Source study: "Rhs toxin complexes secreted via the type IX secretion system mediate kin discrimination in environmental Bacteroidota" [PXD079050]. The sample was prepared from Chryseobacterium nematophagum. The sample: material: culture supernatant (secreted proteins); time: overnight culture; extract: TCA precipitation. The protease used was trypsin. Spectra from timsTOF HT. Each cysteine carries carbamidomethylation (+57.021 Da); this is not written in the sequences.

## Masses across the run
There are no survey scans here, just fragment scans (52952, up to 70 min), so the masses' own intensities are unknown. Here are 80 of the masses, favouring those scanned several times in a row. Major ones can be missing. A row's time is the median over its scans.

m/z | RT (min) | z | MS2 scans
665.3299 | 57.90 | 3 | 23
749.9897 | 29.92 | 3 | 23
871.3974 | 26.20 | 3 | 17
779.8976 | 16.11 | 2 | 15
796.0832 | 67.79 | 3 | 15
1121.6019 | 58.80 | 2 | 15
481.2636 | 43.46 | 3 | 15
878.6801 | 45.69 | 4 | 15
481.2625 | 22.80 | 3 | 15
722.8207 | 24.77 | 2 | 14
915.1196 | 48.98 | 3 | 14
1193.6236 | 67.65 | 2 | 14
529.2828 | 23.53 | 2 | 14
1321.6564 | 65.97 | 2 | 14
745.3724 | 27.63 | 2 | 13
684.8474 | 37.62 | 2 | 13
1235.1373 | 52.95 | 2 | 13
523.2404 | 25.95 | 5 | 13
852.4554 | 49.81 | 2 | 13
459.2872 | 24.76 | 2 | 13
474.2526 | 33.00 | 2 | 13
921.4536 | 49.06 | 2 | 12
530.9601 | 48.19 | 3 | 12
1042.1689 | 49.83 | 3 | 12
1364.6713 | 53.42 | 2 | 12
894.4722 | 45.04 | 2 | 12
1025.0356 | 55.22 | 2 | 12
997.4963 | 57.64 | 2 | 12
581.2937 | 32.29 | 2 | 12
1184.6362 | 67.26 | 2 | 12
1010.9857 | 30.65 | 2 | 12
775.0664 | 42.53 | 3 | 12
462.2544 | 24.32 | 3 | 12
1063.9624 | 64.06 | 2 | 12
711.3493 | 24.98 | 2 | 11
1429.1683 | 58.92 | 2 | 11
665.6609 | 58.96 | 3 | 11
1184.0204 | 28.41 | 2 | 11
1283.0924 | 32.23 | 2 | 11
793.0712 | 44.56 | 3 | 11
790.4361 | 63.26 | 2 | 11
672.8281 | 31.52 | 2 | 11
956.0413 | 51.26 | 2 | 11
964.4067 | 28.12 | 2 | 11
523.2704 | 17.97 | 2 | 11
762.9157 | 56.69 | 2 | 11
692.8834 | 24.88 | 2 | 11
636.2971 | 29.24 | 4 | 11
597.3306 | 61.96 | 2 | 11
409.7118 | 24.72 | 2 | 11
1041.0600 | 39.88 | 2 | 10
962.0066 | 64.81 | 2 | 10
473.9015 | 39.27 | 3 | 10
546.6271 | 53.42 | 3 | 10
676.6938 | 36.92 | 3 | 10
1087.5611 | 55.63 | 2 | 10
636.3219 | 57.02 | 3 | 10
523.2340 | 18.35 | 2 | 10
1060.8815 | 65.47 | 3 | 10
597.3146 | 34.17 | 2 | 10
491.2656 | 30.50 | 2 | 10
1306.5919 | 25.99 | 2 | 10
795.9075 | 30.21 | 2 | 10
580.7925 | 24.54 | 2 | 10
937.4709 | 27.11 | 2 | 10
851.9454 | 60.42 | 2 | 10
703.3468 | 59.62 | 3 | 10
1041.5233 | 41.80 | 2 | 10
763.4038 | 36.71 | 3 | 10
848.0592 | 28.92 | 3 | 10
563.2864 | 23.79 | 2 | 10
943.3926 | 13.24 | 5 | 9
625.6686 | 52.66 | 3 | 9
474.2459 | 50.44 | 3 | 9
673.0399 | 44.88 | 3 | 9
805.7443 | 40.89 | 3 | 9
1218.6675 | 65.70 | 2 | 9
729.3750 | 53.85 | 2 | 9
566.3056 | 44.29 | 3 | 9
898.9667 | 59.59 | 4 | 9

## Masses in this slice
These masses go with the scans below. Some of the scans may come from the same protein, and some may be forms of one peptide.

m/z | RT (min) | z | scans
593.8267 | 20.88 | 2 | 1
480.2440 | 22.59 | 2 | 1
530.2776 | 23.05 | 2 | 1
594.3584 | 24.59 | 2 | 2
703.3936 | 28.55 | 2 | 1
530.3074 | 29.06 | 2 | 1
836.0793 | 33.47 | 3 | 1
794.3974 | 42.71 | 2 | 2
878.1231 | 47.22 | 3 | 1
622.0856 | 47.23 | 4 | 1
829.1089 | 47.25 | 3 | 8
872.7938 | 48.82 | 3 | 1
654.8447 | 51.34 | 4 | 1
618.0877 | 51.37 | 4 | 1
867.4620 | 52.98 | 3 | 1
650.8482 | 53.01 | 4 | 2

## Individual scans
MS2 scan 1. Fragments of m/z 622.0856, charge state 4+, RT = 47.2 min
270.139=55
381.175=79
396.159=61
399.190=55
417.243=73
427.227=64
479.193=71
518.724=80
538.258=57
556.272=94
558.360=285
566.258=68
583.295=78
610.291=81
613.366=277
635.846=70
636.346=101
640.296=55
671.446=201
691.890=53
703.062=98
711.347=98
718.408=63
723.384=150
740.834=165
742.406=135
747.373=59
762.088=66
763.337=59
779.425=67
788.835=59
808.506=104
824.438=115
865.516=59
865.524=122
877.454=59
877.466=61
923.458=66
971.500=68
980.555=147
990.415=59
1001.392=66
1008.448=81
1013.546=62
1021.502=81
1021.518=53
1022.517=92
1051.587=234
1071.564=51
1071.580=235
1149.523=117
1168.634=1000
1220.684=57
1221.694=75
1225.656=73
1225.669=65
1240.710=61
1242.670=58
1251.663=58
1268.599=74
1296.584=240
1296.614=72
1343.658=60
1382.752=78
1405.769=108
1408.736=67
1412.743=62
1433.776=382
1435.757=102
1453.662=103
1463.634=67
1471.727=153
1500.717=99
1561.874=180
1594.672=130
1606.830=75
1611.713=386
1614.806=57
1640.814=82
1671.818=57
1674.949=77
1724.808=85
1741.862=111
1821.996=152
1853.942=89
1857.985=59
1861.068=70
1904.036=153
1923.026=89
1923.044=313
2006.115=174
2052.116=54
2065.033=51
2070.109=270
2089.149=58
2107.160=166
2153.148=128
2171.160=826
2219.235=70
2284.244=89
Putative peptide: SNITFTM(ox)IKPDAVADGHIGAILGK
Posterior probability: 0.99
Marked peaks: [(558.360, "y6"), (671.446, "y7 +I"), (808.506, "y8 +H"), (865.524, "y9 +G"), (980.555, "y10 +D"), (1051.587, "y11 +A"), (1221.694, "y13 +AV"), (1433.776, "y15 +PD"), (1561.874, "y16 +K"), (1674.949, "y17 +I"), (1821.996, "y18 +M(ox)"), (1923.044, "y19 +T"), (2070.109, "y20 +F"), (2171.160, "y21 +T"), (2284.244, "y22 +I"), (762.088, "y22 3+"), (2006.115, "y20-CH4SO"), (2052.116, "y20-H2O"), (2107.160, "y21-CH4SO"), (2153.148, "y21-H2O"), (399.190, "b4-NH3"), (747.373, "b7-CH4SO"), (396.159, "int(FTM(ox))")]

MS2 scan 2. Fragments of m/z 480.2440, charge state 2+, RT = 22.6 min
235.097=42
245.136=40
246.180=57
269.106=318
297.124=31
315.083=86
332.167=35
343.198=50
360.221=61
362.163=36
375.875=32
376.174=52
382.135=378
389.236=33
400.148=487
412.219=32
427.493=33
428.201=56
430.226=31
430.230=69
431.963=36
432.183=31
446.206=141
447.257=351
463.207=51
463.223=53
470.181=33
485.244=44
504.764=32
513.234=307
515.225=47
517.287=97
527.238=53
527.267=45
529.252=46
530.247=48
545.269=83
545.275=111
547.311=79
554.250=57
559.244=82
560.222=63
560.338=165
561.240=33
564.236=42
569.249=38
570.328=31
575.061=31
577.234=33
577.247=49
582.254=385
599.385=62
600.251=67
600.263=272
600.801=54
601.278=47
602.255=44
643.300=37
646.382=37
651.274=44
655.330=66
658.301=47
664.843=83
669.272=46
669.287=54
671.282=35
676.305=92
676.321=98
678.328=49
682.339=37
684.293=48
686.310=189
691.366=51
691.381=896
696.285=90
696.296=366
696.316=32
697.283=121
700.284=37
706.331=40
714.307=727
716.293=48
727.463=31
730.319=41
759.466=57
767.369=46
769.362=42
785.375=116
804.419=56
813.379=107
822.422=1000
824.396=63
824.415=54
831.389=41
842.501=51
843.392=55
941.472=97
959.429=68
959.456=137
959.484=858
Putative peptide: HMMISNVK
Posterior probability: 0.99
Marked peaks: [(246.180, "y2 +VK"), (360.221, "y3 +N"), (447.257, "y4 +S"), (560.338, "y5 +I"), (691.381, "y6 +M"), (822.422, "y7 +M"), (269.106, "b2 +HM"), (400.148, "b3 +M"), (513.234, "b4 +I"), (600.263, "b5 +S"), (714.307, "b6 +N"), (813.379, "b7 +V"), (343.198, "y3-NH3"), (430.230, "y4-NH3"), (804.419, "y7-H2O"), (382.135, "b3-H2O"), (582.254, "b5-H2O"), (696.296, "b6-H2O"), (697.283, "b6-NH3"), (686.310, "a6"), (785.375, "a7"), (959.484, "precursor"), (332.167, "int(MIS)"), (376.174, "int(MMI)"), (446.206, "int(MISN)"), (463.207, "int(MMIS)")]

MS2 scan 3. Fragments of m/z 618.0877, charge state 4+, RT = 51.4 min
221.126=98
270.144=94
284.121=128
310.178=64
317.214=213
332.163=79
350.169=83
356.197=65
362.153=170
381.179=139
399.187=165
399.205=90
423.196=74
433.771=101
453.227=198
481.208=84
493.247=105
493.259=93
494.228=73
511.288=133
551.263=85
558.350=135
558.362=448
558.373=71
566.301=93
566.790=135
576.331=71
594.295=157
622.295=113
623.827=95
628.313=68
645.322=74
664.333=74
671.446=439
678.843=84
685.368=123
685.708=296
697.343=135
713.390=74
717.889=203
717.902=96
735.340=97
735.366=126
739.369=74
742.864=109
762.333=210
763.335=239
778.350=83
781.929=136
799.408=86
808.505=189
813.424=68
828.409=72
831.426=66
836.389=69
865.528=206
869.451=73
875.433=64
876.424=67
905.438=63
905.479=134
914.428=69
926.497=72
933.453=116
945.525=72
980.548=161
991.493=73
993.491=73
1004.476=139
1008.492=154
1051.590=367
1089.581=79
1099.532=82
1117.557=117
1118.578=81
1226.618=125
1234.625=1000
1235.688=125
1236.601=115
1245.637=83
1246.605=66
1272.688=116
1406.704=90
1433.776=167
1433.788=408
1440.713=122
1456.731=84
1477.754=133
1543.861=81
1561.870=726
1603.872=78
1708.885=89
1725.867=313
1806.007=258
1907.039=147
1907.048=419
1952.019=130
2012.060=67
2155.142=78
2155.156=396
Relative to scan 1, this peptide measures about 15.99 Da lighter. Recurring here: that scan's y6, y7, y8, y9, y10, y11, y15 and y16. Shifted by that mass: that scan's y18 to 1806.007, y19 to 1907.039, y21 to 2155.156.
Putative peptide: SNITFTMIKPDAVADGHIGAILGK
Posterior probability: 0.99
Marked peaks: [(317.214, "y3 +LGK"), (558.362, "y6 +GAI"), (671.446, "y7 +I"), (808.505, "y8 +H"), (865.528, "y9 +G"), (980.548, "y10 +D"), (1051.590, "y11 +A"), (1433.776, "y15"), (1561.870, "y16 +K"), (1806.007, "y18 +MI"), (1907.039, "y19 +T"), (685.368, "y20 3+ +F"), (2155.156, "y21 +T"), (664.333, "b6"), (831.426, "b16 2+"), (1543.861, "y16-H2O"), (945.525, "y19-NH3 2+"), (399.187, "b4-NH3"), (778.350, "b7-NH3"), (332.163, "int(TFT-H2O)"), (350.169, "int(TFT)"), (423.196, "int(DGHI)"), (481.208, "int(TFTM)"), (493.247, "int(FTMI)"), (685.708, "y20 3+ isotope")]

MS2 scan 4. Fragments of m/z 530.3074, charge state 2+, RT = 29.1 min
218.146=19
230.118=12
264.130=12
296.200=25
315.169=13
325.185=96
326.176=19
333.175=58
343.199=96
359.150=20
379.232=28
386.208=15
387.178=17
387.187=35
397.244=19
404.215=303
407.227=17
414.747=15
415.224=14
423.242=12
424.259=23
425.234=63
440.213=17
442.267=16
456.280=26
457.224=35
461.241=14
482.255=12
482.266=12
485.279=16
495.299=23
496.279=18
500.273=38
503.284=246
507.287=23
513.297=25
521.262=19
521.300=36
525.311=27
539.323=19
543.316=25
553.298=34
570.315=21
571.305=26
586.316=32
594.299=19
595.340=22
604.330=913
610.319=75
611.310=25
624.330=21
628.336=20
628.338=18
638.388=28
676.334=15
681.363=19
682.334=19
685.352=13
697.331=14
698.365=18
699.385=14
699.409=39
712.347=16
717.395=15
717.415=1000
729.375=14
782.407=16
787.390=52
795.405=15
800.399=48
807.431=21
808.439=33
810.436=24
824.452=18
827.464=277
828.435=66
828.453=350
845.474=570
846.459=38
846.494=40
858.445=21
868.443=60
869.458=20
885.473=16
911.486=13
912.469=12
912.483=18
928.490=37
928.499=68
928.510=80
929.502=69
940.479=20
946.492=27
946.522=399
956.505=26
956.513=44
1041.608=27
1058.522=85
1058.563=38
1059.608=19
Putative peptide: LTQLTVADAK
Posterior probability: 0.99
Marked peaks: [(218.146, "y2 +AK"), (333.175, "y3 +D"), (404.215, "y4 +A"), (503.284, "y5 +V"), (604.330, "y6 +T"), (717.415, "y7 +L"), (845.474, "y8 +Q"), (423.242, "y8 2+"), (946.522, "y9 +T"), (343.199, "b3 +LTQ"), (456.280, "b4 +L"), (315.169, "y3-H2O"), (386.208, "y4-H2O"), (387.187, "y4-NH3"), (485.279, "y5-H2O"), (586.316, "y6-H2O"), (699.409, "y7-H2O"), (827.464, "y8-H2O"), (828.453, "y8-NH3"), (928.510, "y9-H2O"), (929.502, "y9-NH3"), (325.185, "b3-H2O"), (326.176, "b3-NH3"), (539.323, "b5-H2O"), (638.388, "b6-H2O"), (824.452, "b8-H2O"), (521.300, "precursor-H2O 2+"), (1059.608, "precursor"), (442.267, "int(QLTV)")]

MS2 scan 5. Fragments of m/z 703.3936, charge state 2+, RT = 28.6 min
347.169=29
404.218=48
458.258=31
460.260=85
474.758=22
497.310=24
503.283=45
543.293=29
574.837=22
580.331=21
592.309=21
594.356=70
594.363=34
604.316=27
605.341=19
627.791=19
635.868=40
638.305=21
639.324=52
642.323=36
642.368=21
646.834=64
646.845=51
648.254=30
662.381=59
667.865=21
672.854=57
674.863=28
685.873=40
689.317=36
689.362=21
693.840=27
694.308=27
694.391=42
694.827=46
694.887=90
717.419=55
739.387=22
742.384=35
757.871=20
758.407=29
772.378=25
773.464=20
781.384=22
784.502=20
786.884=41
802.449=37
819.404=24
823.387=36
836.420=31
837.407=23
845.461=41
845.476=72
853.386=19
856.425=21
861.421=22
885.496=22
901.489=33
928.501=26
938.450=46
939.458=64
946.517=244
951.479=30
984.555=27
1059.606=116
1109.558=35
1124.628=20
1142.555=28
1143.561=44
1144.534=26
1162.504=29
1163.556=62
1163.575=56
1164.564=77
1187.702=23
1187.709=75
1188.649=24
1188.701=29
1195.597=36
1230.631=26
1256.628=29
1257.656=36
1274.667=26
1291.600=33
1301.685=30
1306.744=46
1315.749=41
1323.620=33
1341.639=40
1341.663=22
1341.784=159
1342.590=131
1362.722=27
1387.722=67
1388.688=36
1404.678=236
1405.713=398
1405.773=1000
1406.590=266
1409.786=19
Against scan 4, the neutral mass is about 346.17 Da heavier. Shared peaks include scan 4's y4, y5, y7, y8 and y9. Moved by the same mass: that scan's b3 to 689.362 (b6 here), b4 to 802.449 (b7 here).
Putative peptide: AM(ox)KLTQLTVADAK
Posterior probability: 0.99
Marked peaks: [(404.218, "y4"), (503.283, "y5 +V"), (717.419, "y7 +LT"), (845.476, "y8 +Q"), (946.517, "y9 +T"), (1059.606, "y10 +L"), (1187.702, "y11 +K"), (594.356, "y11 2+"), (667.865, "y12 2+ +M(ox)"), (347.169, "b3 +AM(ox)K"), (460.260, "b4 +L"), (689.362, "b6 +TQ"), (802.449, "b7 +L"), (1188.649, "b11"), (928.501, "y9-H2O"), (497.310, "b5-CH4SO"), (543.293, "b5-H2O"), (885.496, "b8-H2O"), (984.555, "b9-H2O"), (1124.628, "b11-CH4SO"), (694.391, "precursor-H2O 2+"), (694.887, "precursor-NH3 2+"), (1405.773, "precursor"), (1188.701, "y11 isotope")]

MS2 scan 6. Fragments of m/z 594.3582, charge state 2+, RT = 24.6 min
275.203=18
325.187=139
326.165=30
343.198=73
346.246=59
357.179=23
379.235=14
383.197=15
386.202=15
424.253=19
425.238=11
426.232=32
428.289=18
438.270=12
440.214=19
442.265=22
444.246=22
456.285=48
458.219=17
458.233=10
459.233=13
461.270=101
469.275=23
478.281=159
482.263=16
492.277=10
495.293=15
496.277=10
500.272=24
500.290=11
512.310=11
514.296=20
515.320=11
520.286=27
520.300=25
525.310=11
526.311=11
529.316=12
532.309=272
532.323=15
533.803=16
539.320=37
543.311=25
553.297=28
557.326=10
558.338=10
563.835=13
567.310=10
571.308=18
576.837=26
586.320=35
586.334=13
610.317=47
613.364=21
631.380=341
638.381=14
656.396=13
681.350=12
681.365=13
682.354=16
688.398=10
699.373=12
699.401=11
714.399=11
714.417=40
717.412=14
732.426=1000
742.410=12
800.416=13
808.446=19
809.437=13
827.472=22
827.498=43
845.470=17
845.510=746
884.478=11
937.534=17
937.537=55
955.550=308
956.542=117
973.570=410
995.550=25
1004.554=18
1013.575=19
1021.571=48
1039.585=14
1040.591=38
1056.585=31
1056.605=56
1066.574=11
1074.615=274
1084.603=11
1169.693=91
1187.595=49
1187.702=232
Against scan 4, this peptide measures about 128.10 Da heavier. Recurring here: that scan's b3 and b4. Shifted by that mass: that scan's y2 to 346.246 (y3 here), y3 to 461.270 (y4 here), y4 to 532.309 (y5 here), y5 to 631.380 (y6 here), y6 to 732.426 (y7 here).
Putative peptide: LTQLTVADAKK
Posterior probability: 0.99
Marked peaks: [(346.246, "y3 +AKK"), (461.270, "y4 +D"), (532.309, "y5 +A"), (631.380, "y6 +V"), (732.426, "y7 +T"), (845.510, "y8 +L"), (973.570, "y9 +Q"), (1074.615, "y10 +T"), (343.198, "b3 +LTQ"), (456.285, "b4 +L"), (557.326, "b5 +T"), (656.396, "b6 +V"), (444.246, "y4-NH3"), (514.296, "y5-H2O"), (613.364, "y6-H2O"), (714.417, "y7-H2O"), (827.498, "y8-H2O"), (955.550, "y9-H2O"), (956.542, "y9-NH3"), (478.281, "y9-H2O 2+"), (1056.605, "y10-H2O"), (325.187, "b3-H2O"), (438.270, "b4-H2O"), (539.320, "b5-H2O"), (638.381, "b6-H2O"), (428.289, "a4"), (1187.702, "precursor"), (357.179, "int(VADA)"), (386.202, "int(ADAK)"), (442.265, "int(QLTV)")]

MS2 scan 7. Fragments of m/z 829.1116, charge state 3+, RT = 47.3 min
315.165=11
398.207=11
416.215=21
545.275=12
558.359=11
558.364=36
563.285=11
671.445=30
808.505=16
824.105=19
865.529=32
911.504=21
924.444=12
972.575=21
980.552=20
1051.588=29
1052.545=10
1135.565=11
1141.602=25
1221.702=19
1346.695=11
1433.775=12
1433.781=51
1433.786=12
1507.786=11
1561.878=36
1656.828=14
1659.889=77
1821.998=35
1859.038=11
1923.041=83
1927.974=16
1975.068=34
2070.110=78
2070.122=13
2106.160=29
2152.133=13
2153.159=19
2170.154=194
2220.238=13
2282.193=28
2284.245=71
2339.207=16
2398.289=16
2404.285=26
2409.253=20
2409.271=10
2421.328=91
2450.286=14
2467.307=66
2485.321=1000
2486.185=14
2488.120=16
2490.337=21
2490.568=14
The same neutral mass as scan 1, in a different charge state and at about the same time. Recurring here: that scan's y11, y13, y15, y16, y18, y19, y20 and y22.
Putative peptide: SNITFTM(ox)IKPDAVADGHIGAILGK
Posterior probability: 0.99
Marked peaks: [(558.359, "y6"), (671.445, "y7 +I"), (808.505, "y8 +H"), (865.529, "y9 +G"), (980.552, "y10 +D"), (1051.588, "y11 +A"), (1221.702, "y13 +AV"), (1433.775, "y15 +PD"), (1561.878, "y16 +K"), (1821.998, "y18 +M(ox)I"), (911.504, "y18 2+"), (1923.041, "y19 +T"), (2070.110, "y20 +F"), (2284.245, "y22 +IT"), (2398.289, "y23 +N"), (315.165, "b3 +SNI"), (416.215, "b4 +T"), (563.285, "b5 +F"), (924.444, "b8 +TM(ox)I"), (1052.545, "b9 +K"), (1927.974, "b18"), (2282.193, "b22"), (1141.602, "b22 2+"), (2339.207, "b23 +G"), (1859.038, "y19-CH4SO"), (2153.159, "y21-H2O"), (2220.238, "y22-CH4SO"), (398.207, "b4-H2O"), (545.275, "b5-H2O"), (2485.321, "precursor")]

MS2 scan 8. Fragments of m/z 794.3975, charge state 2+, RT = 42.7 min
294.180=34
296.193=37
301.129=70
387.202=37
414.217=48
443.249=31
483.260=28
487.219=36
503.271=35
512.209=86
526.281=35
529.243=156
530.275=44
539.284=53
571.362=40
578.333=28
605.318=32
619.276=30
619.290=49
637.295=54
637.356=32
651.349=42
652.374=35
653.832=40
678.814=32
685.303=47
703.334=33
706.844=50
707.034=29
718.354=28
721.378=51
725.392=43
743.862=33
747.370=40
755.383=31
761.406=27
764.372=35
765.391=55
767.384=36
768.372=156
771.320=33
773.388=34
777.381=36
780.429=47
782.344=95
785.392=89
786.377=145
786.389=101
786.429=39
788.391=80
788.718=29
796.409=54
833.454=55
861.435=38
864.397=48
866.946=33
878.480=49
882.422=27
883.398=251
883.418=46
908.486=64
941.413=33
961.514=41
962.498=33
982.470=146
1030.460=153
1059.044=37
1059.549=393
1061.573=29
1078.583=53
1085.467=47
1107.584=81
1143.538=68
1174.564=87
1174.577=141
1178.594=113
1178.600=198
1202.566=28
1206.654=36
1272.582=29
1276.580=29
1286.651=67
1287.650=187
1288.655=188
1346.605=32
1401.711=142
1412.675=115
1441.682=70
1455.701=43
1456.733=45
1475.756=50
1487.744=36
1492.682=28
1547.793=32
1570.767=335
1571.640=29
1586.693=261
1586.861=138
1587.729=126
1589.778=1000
Putative peptide: WNLDPTHSEITFK
Posterior probability: 0.99
Marked peaks: [(294.180, "y2 +FK"), (637.356, "y5 +EIT"), (861.435, "y7 +HS"), (962.498, "y8 +T"), (1059.549, "y9 +P"), (530.275, "y9 2+"), (1174.577, "y10 +D"), (1287.650, "y11 +L"), (1401.711, "y12 +N"), (301.129, "b2 +WN"), (414.217, "b3 +L"), (529.243, "b4 +D"), (864.397, "b7 +PTH"), (1441.682, "b12"), (512.209, "b4-NH3"), (1276.580, "b11-H2O"), (785.392, "precursor-H2O 2+"), (1288.655, "y11 isotope")]

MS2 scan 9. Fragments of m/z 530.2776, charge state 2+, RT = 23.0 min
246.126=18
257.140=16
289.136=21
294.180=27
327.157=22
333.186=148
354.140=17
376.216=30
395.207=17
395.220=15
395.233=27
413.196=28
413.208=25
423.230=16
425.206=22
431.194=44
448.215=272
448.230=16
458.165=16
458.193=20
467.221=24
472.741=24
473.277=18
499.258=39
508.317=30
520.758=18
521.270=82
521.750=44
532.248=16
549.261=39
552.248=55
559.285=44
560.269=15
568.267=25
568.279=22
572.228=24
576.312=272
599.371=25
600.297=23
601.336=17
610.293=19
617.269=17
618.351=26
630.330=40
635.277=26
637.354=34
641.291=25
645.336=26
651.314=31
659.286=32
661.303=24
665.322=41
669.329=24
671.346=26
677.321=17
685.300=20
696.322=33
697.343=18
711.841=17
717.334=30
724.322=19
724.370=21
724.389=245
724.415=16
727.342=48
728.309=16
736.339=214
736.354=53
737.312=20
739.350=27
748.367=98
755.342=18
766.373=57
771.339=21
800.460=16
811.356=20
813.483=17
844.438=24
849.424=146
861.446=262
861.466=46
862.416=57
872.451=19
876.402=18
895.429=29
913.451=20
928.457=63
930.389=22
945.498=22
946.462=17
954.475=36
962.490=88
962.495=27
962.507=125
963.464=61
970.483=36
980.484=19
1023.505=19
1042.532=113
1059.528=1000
Compared with scan 8, the neutral mass is about 528.24 Da lighter. Shared peaks include that scan's y2, y5, y7 and y8. Shifted by that mass: that scan's b12 to 913.451 (b8 here).
Putative peptide: PTHSEITFK
Posterior probability: 0.99
Marked peaks: [(294.180, "y2 +FK"), (395.233, "y3 +T"), (508.317, "y4 +I"), (637.354, "y5 +E"), (724.389, "y6 +S"), (861.446, "y7 +H"), (962.495, "y8 +T"), (552.248, "b5"), (665.322, "b6 +I"), (766.373, "b7 +T"), (913.451, "b8 +F"), (472.741, "y8-H2O 2+"), (748.367, "b7-H2O"), (895.429, "b8-H2O"), (448.215, "b8-H2O 2+"), (521.270, "precursor-H2O 2+"), (354.140, "int(HSE)")]

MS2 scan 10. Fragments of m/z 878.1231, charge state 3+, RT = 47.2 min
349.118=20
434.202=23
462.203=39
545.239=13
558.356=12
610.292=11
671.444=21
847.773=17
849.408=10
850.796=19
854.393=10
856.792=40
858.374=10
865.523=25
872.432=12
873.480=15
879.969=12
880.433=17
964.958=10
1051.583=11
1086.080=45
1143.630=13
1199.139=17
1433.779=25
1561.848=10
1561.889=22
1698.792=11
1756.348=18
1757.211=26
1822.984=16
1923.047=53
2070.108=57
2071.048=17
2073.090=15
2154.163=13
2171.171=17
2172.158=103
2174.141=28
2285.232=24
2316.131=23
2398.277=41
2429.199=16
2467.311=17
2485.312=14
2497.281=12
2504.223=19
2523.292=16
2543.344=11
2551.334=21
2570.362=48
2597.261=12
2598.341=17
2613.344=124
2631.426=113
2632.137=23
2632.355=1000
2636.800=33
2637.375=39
Compared with scan 1, this peptide measures about 147.03 Da heavier. Shared peaks include scan 1's y7, y9, y11, y15, y16, y19, y20 and y21.
Putative peptide: M(ox)SNITFTM(ox)IKPDAVADGHIGAILGK
Posterior probability: 0.99
Marked peaks: [(558.356, "y6"), (671.444, "y7 +I"), (865.523, "y9 +GH"), (1051.583, "y11 +AD"), (1433.779, "y15"), (1561.889, "y16 +K"), (1923.047, "y19 +TM(ox)I"), (2070.108, "y20 +F"), (2171.171, "y21 +T"), (1086.080, "y21 2+"), (2398.277, "y23 +NI"), (2485.312, "y24 +S"), (349.118, "b3 +M(ox)SN"), (462.203, "b4 +I"), (2316.131, "b22"), (2429.199, "b23 +L"), (2154.163, "y21-NH3"), (2467.311, "y24-H2O"), (545.239, "b5-H2O"), (856.792, "precursor-CH4SO 3+"), (872.432, "precursor-NH3 3+"), (2632.355, "precursor")]

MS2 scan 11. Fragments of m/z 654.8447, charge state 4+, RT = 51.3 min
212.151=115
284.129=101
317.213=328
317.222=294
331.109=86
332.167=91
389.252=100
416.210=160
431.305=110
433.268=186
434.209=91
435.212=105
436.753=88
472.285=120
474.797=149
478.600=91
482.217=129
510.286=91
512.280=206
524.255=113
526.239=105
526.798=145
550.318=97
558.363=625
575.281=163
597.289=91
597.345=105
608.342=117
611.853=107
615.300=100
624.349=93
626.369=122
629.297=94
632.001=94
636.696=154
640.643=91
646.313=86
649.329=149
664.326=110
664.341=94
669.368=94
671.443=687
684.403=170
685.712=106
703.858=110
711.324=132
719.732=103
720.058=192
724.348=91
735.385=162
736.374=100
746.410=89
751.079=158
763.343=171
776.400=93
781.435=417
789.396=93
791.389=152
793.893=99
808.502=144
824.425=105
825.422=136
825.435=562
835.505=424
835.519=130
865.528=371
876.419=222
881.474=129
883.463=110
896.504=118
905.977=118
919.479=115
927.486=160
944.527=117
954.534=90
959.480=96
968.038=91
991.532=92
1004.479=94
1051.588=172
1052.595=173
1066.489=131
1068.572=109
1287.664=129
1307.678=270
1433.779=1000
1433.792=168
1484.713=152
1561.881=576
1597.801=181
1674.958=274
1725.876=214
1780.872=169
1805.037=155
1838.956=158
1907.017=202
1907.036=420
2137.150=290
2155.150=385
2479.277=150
Against scan 10, the neutral mass is about 16.00 Da lighter. Recurring here: that scan's y6, y7, y9, y11, y15 and y16. Moved by the same mass: that scan's y19 to 1907.036, y21 to 2155.150.
Putative peptide: M(ox)SNITFTMIKPDAVADGHIGAILGK
Posterior probability: 0.75
Other candidates: MSNITFTM(ox)IKPDAVADGHIGAILGK - 0.15
Localization is not certain.
Marked peaks, taking the likeliest candidate: [(317.222, "y3 +LGK"), (558.363, "y6 +GAI"), (671.443, "y7 +I"), (808.502, "y8 +H"), (865.528, "y9 +G"), (433.268, "y9 2+"), (1051.588, "y11 +AD"), (1433.779, "y15"), (478.600, "y15 3+"), (1561.881, "y16 +K"), (781.435, "y16 2+"), (1674.958, "y17 +I"), (1907.036, "y19 +TM"), (2155.150, "y21 +TF"), (876.419, "b16 2+"), (2137.150, "y21-H2O"), (331.109, "b3-H2O"), (1052.595, "y11 isotope")]

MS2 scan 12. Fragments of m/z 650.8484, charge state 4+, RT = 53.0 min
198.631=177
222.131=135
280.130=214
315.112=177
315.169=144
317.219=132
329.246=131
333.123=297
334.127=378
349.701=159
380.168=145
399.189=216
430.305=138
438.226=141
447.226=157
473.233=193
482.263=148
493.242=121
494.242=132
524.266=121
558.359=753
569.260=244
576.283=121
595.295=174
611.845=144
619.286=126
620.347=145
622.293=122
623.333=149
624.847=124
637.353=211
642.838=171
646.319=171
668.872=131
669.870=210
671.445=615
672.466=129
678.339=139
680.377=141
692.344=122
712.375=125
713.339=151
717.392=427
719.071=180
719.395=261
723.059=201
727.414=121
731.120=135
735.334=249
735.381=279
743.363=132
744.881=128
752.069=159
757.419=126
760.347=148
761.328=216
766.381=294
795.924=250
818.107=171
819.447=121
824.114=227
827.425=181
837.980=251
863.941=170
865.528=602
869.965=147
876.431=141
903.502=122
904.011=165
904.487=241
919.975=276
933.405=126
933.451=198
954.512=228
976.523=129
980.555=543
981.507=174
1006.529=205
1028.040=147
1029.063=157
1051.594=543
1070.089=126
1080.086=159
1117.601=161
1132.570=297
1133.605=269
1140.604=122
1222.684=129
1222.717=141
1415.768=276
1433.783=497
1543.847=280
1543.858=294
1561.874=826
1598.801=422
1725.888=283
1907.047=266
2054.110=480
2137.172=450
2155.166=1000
Relative to scan 10, the neutral mass is about 31.98 Da lighter. The peaks in common include scan 10's y6, y7, y9, y11, y15 and y16.
Putative peptide: MSNITFTMIKPDAVADGHIGAILGK
Posterior probability: 0.99
Marked peaks: [(317.219, "y3 +LGK"), (430.305, "y4 +I"), (558.359, "y6 +GA"), (671.445, "y7 +I"), (865.528, "y9 +GH"), (980.555, "y10 +D"), (1051.594, "y11 +A"), (668.872, "y14 2+ +DAV"), (1433.783, "y15 +P"), (717.392, "y15 2+"), (1561.874, "y16 +K"), (837.980, "y17 2+ +I"), (903.502, "y18 2+ +M"), (1907.047, "y19 +T"), (2054.110, "y20 +F"), (2155.166, "y21 +T"), (333.123, "b3 +MSN"), (482.263, "y10-NH3 2+"), (1415.768, "y15-H2O"), (1543.858, "y16-H2O"), (2137.172, "y21-H2O"), (315.112, "b3-H2O"), (766.381, "b14-H2O 2+"), (315.169, "int(SNI)"), (569.260, "int(PDAVAD)"), (904.011, "y18 2+ isotope")]

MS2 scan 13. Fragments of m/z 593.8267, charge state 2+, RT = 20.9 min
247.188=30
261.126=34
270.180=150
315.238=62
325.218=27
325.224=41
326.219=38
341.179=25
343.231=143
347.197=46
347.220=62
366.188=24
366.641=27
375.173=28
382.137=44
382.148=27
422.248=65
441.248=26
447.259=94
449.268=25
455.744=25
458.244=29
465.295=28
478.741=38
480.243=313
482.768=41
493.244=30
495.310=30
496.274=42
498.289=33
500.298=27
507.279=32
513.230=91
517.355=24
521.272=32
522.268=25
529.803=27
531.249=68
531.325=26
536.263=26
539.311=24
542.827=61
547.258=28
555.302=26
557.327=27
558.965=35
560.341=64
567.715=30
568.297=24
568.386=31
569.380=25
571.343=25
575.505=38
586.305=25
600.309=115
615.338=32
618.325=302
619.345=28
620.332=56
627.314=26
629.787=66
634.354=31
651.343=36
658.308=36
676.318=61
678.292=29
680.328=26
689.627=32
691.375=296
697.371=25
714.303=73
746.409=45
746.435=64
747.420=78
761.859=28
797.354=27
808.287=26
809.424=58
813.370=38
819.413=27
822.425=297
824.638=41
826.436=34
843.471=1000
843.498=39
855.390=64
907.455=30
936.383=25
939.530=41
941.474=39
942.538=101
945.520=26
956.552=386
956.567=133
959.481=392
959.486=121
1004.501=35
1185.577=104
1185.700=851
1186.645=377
Relative to scan 2, the neutral mass is about 227.17 Da heavier. The peaks in common include that scan's y4, y5, y6 and y7. Moved by the same mass: that scan's b2 to 496.274 (b4 here), b3 to 627.314 (b5 here), b6 to 941.474 (b8 here).
Putative peptide: VKHMMISNVK
Posterior probability: 0.99
Marked peaks: [(447.259, "y4"), (560.341, "y5 +I"), (691.375, "y6 +M"), (822.425, "y7 +M"), (959.481, "y8 +H"), (480.243, "y8 2+"), (496.274, "b4"), (627.314, "b5 +M"), (941.474, "b8 +ISN"), (347.220, "b3-H2O"), (809.424, "b7-H2O"), (1186.645, "precursor"), (513.230, "int(HMMI)")]
Probable second peptide in the scan: TKLPKPYNPK, 2+, precursor 593.36. Ions: y4 521.272, b5 568.386, y5 618.325, y7 843.471, y8 956.567

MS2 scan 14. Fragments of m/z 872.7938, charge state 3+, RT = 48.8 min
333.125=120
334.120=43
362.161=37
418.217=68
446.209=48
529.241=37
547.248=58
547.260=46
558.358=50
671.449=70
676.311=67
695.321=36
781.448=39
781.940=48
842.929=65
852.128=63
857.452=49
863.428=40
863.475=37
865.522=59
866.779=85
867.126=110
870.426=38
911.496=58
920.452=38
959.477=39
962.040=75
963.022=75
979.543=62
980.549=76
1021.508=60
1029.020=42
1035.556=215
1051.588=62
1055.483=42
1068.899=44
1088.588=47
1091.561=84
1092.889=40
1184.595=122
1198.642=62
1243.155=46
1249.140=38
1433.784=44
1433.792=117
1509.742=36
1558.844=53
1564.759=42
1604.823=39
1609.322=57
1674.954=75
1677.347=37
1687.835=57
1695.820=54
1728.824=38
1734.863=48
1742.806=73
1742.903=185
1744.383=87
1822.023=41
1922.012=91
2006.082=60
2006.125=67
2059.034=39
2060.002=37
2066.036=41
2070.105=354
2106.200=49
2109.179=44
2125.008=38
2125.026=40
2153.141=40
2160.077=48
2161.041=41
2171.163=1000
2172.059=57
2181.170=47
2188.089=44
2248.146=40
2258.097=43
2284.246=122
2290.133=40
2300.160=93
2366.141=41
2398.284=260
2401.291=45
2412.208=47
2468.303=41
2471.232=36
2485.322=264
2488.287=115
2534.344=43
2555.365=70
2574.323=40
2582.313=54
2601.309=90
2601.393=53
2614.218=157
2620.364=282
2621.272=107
Compared with scan 10, the neutral mass is about 15.99 Da lighter. The peaks in common include scan 10's y7, y9, y11, y15, y20, y21, y23 and y24. Shifted by that mass: scan 10's b3 to 333.125, b4 to 446.209, b22 to 2300.160.
Putative peptide: MSNITFTM(ox)IKPDAVADGHIGAILGK
Posterior probability: 0.99
Marked peaks: [(558.358, "y6"), (671.449, "y7 +I"), (865.522, "y9 +GH"), (980.549, "y10 +D"), (1051.588, "y11 +A"), (1433.784, "y15"), (781.448, "y16 2+ +K"), (1674.954, "y17 +I"), (1822.023, "y18 +M(ox)"), (911.496, "y18 2+"), (962.040, "y19 2+ +T"), (2070.105, "y20 +F"), (1035.556, "y20 2+"), (2171.163, "y21 +T"), (2284.246, "y22 +I"), (2398.284, "y23 +N"), (2485.322, "y24 +S"), (1243.155, "y24 2+"), (333.125, "b3 +MSN"), (446.209, "b4 +I"), (547.260, "b5 +T"), (1055.483, "b9"), (2059.034, "b19"), (2300.160, "b22 +GAI"), (2006.125, "y20-CH4SO"), (2153.141, "y21-H2O"), (2468.303, "y24-NH3"), (529.241, "b5-H2O"), (676.311, "b6-H2O"), (1687.835, "b16-CH4SO"), (1021.508, "b19-NH3 2+"), (418.217, "a4"), (866.779, "precursor-H2O 3+"), (867.126, "precursor-NH3 3+")]

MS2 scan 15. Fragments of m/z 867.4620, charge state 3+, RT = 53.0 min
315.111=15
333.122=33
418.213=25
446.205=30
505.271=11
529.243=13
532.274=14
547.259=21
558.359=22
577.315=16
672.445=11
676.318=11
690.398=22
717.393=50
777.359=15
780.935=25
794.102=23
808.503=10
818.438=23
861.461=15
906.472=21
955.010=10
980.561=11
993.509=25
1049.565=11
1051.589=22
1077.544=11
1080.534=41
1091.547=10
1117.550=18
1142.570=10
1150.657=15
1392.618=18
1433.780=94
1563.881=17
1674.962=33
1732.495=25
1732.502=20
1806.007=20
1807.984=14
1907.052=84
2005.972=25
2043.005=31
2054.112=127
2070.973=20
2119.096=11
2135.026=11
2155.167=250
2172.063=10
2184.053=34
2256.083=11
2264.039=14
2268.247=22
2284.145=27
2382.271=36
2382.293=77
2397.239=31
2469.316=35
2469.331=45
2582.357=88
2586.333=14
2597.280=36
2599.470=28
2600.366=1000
Same neutral mass as scan 12, at another charge and at about the same time. The peaks in common include scan 12's y6, y10, y11, y15, y15 2+, y19, y20 and y21.
Putative peptide: MSNITFTMIKPDAVADGHIGAILGK
Posterior probability: 0.99
Marked peaks: [(558.359, "y6"), (808.503, "y8 +HI"), (980.561, "y10 +DG"), (1051.589, "y11 +A"), (1150.657, "y12 +V"), (1433.780, "y15 +PDA"), (717.393, "y15 2+"), (1674.962, "y17 +IK"), (1806.007, "y18 +M"), (1907.052, "y19 +T"), (2054.112, "y20 +F"), (2155.167, "y21 +T"), (2268.247, "y22 +I"), (2382.293, "y23 +N"), (2469.316, "y24 +S"), (333.122, "b3 +MSN"), (446.205, "b4 +I"), (547.259, "b5 +T"), (2043.005, "b19"), (2284.145, "b22 +GAI"), (1142.570, "b22 2+"), (2397.239, "b23 +L"), (315.111, "b3-H2O"), (529.243, "b5-H2O"), (676.318, "b6-H2O"), (777.359, "b7-H2O"), (418.213, "a4"), (861.461, "precursor-H2O 3+"), (2600.366, "precursor")]

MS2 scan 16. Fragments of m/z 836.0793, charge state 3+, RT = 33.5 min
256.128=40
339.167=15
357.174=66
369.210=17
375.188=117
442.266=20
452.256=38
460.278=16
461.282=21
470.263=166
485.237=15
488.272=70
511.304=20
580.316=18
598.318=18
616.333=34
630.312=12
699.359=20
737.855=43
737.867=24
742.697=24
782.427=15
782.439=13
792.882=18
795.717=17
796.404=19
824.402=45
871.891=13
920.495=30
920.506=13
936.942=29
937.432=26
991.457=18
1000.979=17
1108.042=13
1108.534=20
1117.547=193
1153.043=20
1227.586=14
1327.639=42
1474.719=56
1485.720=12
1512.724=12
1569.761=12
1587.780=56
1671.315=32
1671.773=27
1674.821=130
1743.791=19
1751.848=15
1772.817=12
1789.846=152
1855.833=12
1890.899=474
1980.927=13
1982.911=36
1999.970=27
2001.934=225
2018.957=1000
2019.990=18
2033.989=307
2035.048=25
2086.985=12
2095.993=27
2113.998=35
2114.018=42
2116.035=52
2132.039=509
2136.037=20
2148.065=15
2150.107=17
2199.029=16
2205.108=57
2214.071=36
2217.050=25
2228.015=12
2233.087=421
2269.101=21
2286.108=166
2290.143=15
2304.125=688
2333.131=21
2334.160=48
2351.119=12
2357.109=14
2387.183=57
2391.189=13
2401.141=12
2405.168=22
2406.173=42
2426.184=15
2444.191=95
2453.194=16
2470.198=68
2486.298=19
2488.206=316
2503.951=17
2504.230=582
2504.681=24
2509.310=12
Putative peptide: TTATIQTDSIFTNNTDRDNHLK
Posterior probability: 0.99
Marked peaks: [(511.304, "y4"), (782.427, "y6 +RD"), (1327.639, "y11"), (737.855, "y12 2+ +F"), (1587.780, "y13 +I"), (1674.821, "y14 +S"), (1789.846, "y15 +D"), (1890.899, "y16 +T"), (2018.957, "y17 +Q"), (2132.039, "y18 +I"), (2233.087, "y19 +T"), (2304.125, "y20 +A"), (2405.168, "y21 +T"), (375.188, "b4"), (488.272, "b5 +I"), (616.333, "b6 +Q"), (1772.817, "y15-NH3"), (936.942, "y16-H2O 2+"), (937.432, "y16-NH3 2+"), (2001.934, "y17-NH3"), (1000.979, "y17-H2O 2+"), (2114.018, "y18-H2O"), (1108.042, "y19-H2O 2+"), (1108.534, "y19-NH3 2+"), (2286.108, "y20-H2O"), (256.128, "b3-H2O"), (357.174, "b4-H2O"), (470.263, "b5-H2O"), (598.318, "b6-H2O"), (460.278, "a5"), (2406.173, "y21 isotope")]

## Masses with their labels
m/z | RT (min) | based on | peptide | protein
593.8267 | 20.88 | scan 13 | VKHMMISNVK | Polyisoprenoid-binding protein (A0A3M7LDJ6)
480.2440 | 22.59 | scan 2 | HMMISNVK | Polyisoprenoid-binding protein (A0A3M7LDJ6)
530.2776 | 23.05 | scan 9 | PTHSEITFK | Polyisoprenoid-binding protein (A0A3M7LDJ6)
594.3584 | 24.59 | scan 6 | LTQLTVADAKK | ndk
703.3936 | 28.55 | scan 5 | AM(ox)KLTQLTVADAK | ndk
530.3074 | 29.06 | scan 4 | LTQLTVADAK | ndk
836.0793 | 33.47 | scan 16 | TTATIQTDSIFTNNTDRDNHLK | Polyisoprenoid-binding protein (A0A3M7LDJ6)
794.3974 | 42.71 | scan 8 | WNLDPTHSEITFK | Polyisoprenoid-binding protein (A0A3M7LDJ6)
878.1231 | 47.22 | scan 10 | M(ox)SNITFTM(ox)IKPDAVADGHIGAILGK | ndk
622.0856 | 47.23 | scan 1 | SNITFTM(ox)IKPDAVADGHIGAILGK | ndk
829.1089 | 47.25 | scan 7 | SNITFTM(ox)IKPDAVADGHIGAILGK | ndk
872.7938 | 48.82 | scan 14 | MSNITFTM(ox)IKPDAVADGHIGAILGK | ndk
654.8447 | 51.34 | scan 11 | M(ox)SNITFTMIKPDAVADGHIGAILGK (site uncertain) | ndk
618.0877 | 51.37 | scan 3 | SNITFTMIKPDAVADGHIGAILGK | ndk
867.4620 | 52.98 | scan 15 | MSNITFTMIKPDAVADGHIGAILGK | ndk
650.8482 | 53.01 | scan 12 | MSNITFTMIKPDAVADGHIGAILGK | ndk

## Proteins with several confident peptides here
- Scans 1, 3, 4, 5, 6, 7, 10, 11, 12, 14 and 15: 5 peptides of Nucleoside diphosphate kinase (ndk, A0A3M7LCC5). These scans cover residues 1-25 and 35-48 of its 138 residues.
- Scans 2, 8, 9, 13 and 16: 5 peptides of Polyisoprenoid-binding protein (D1632_05000, A0A3M7LDJ6). These scans cover residues 5-27 and 49-70 of its 170 residues.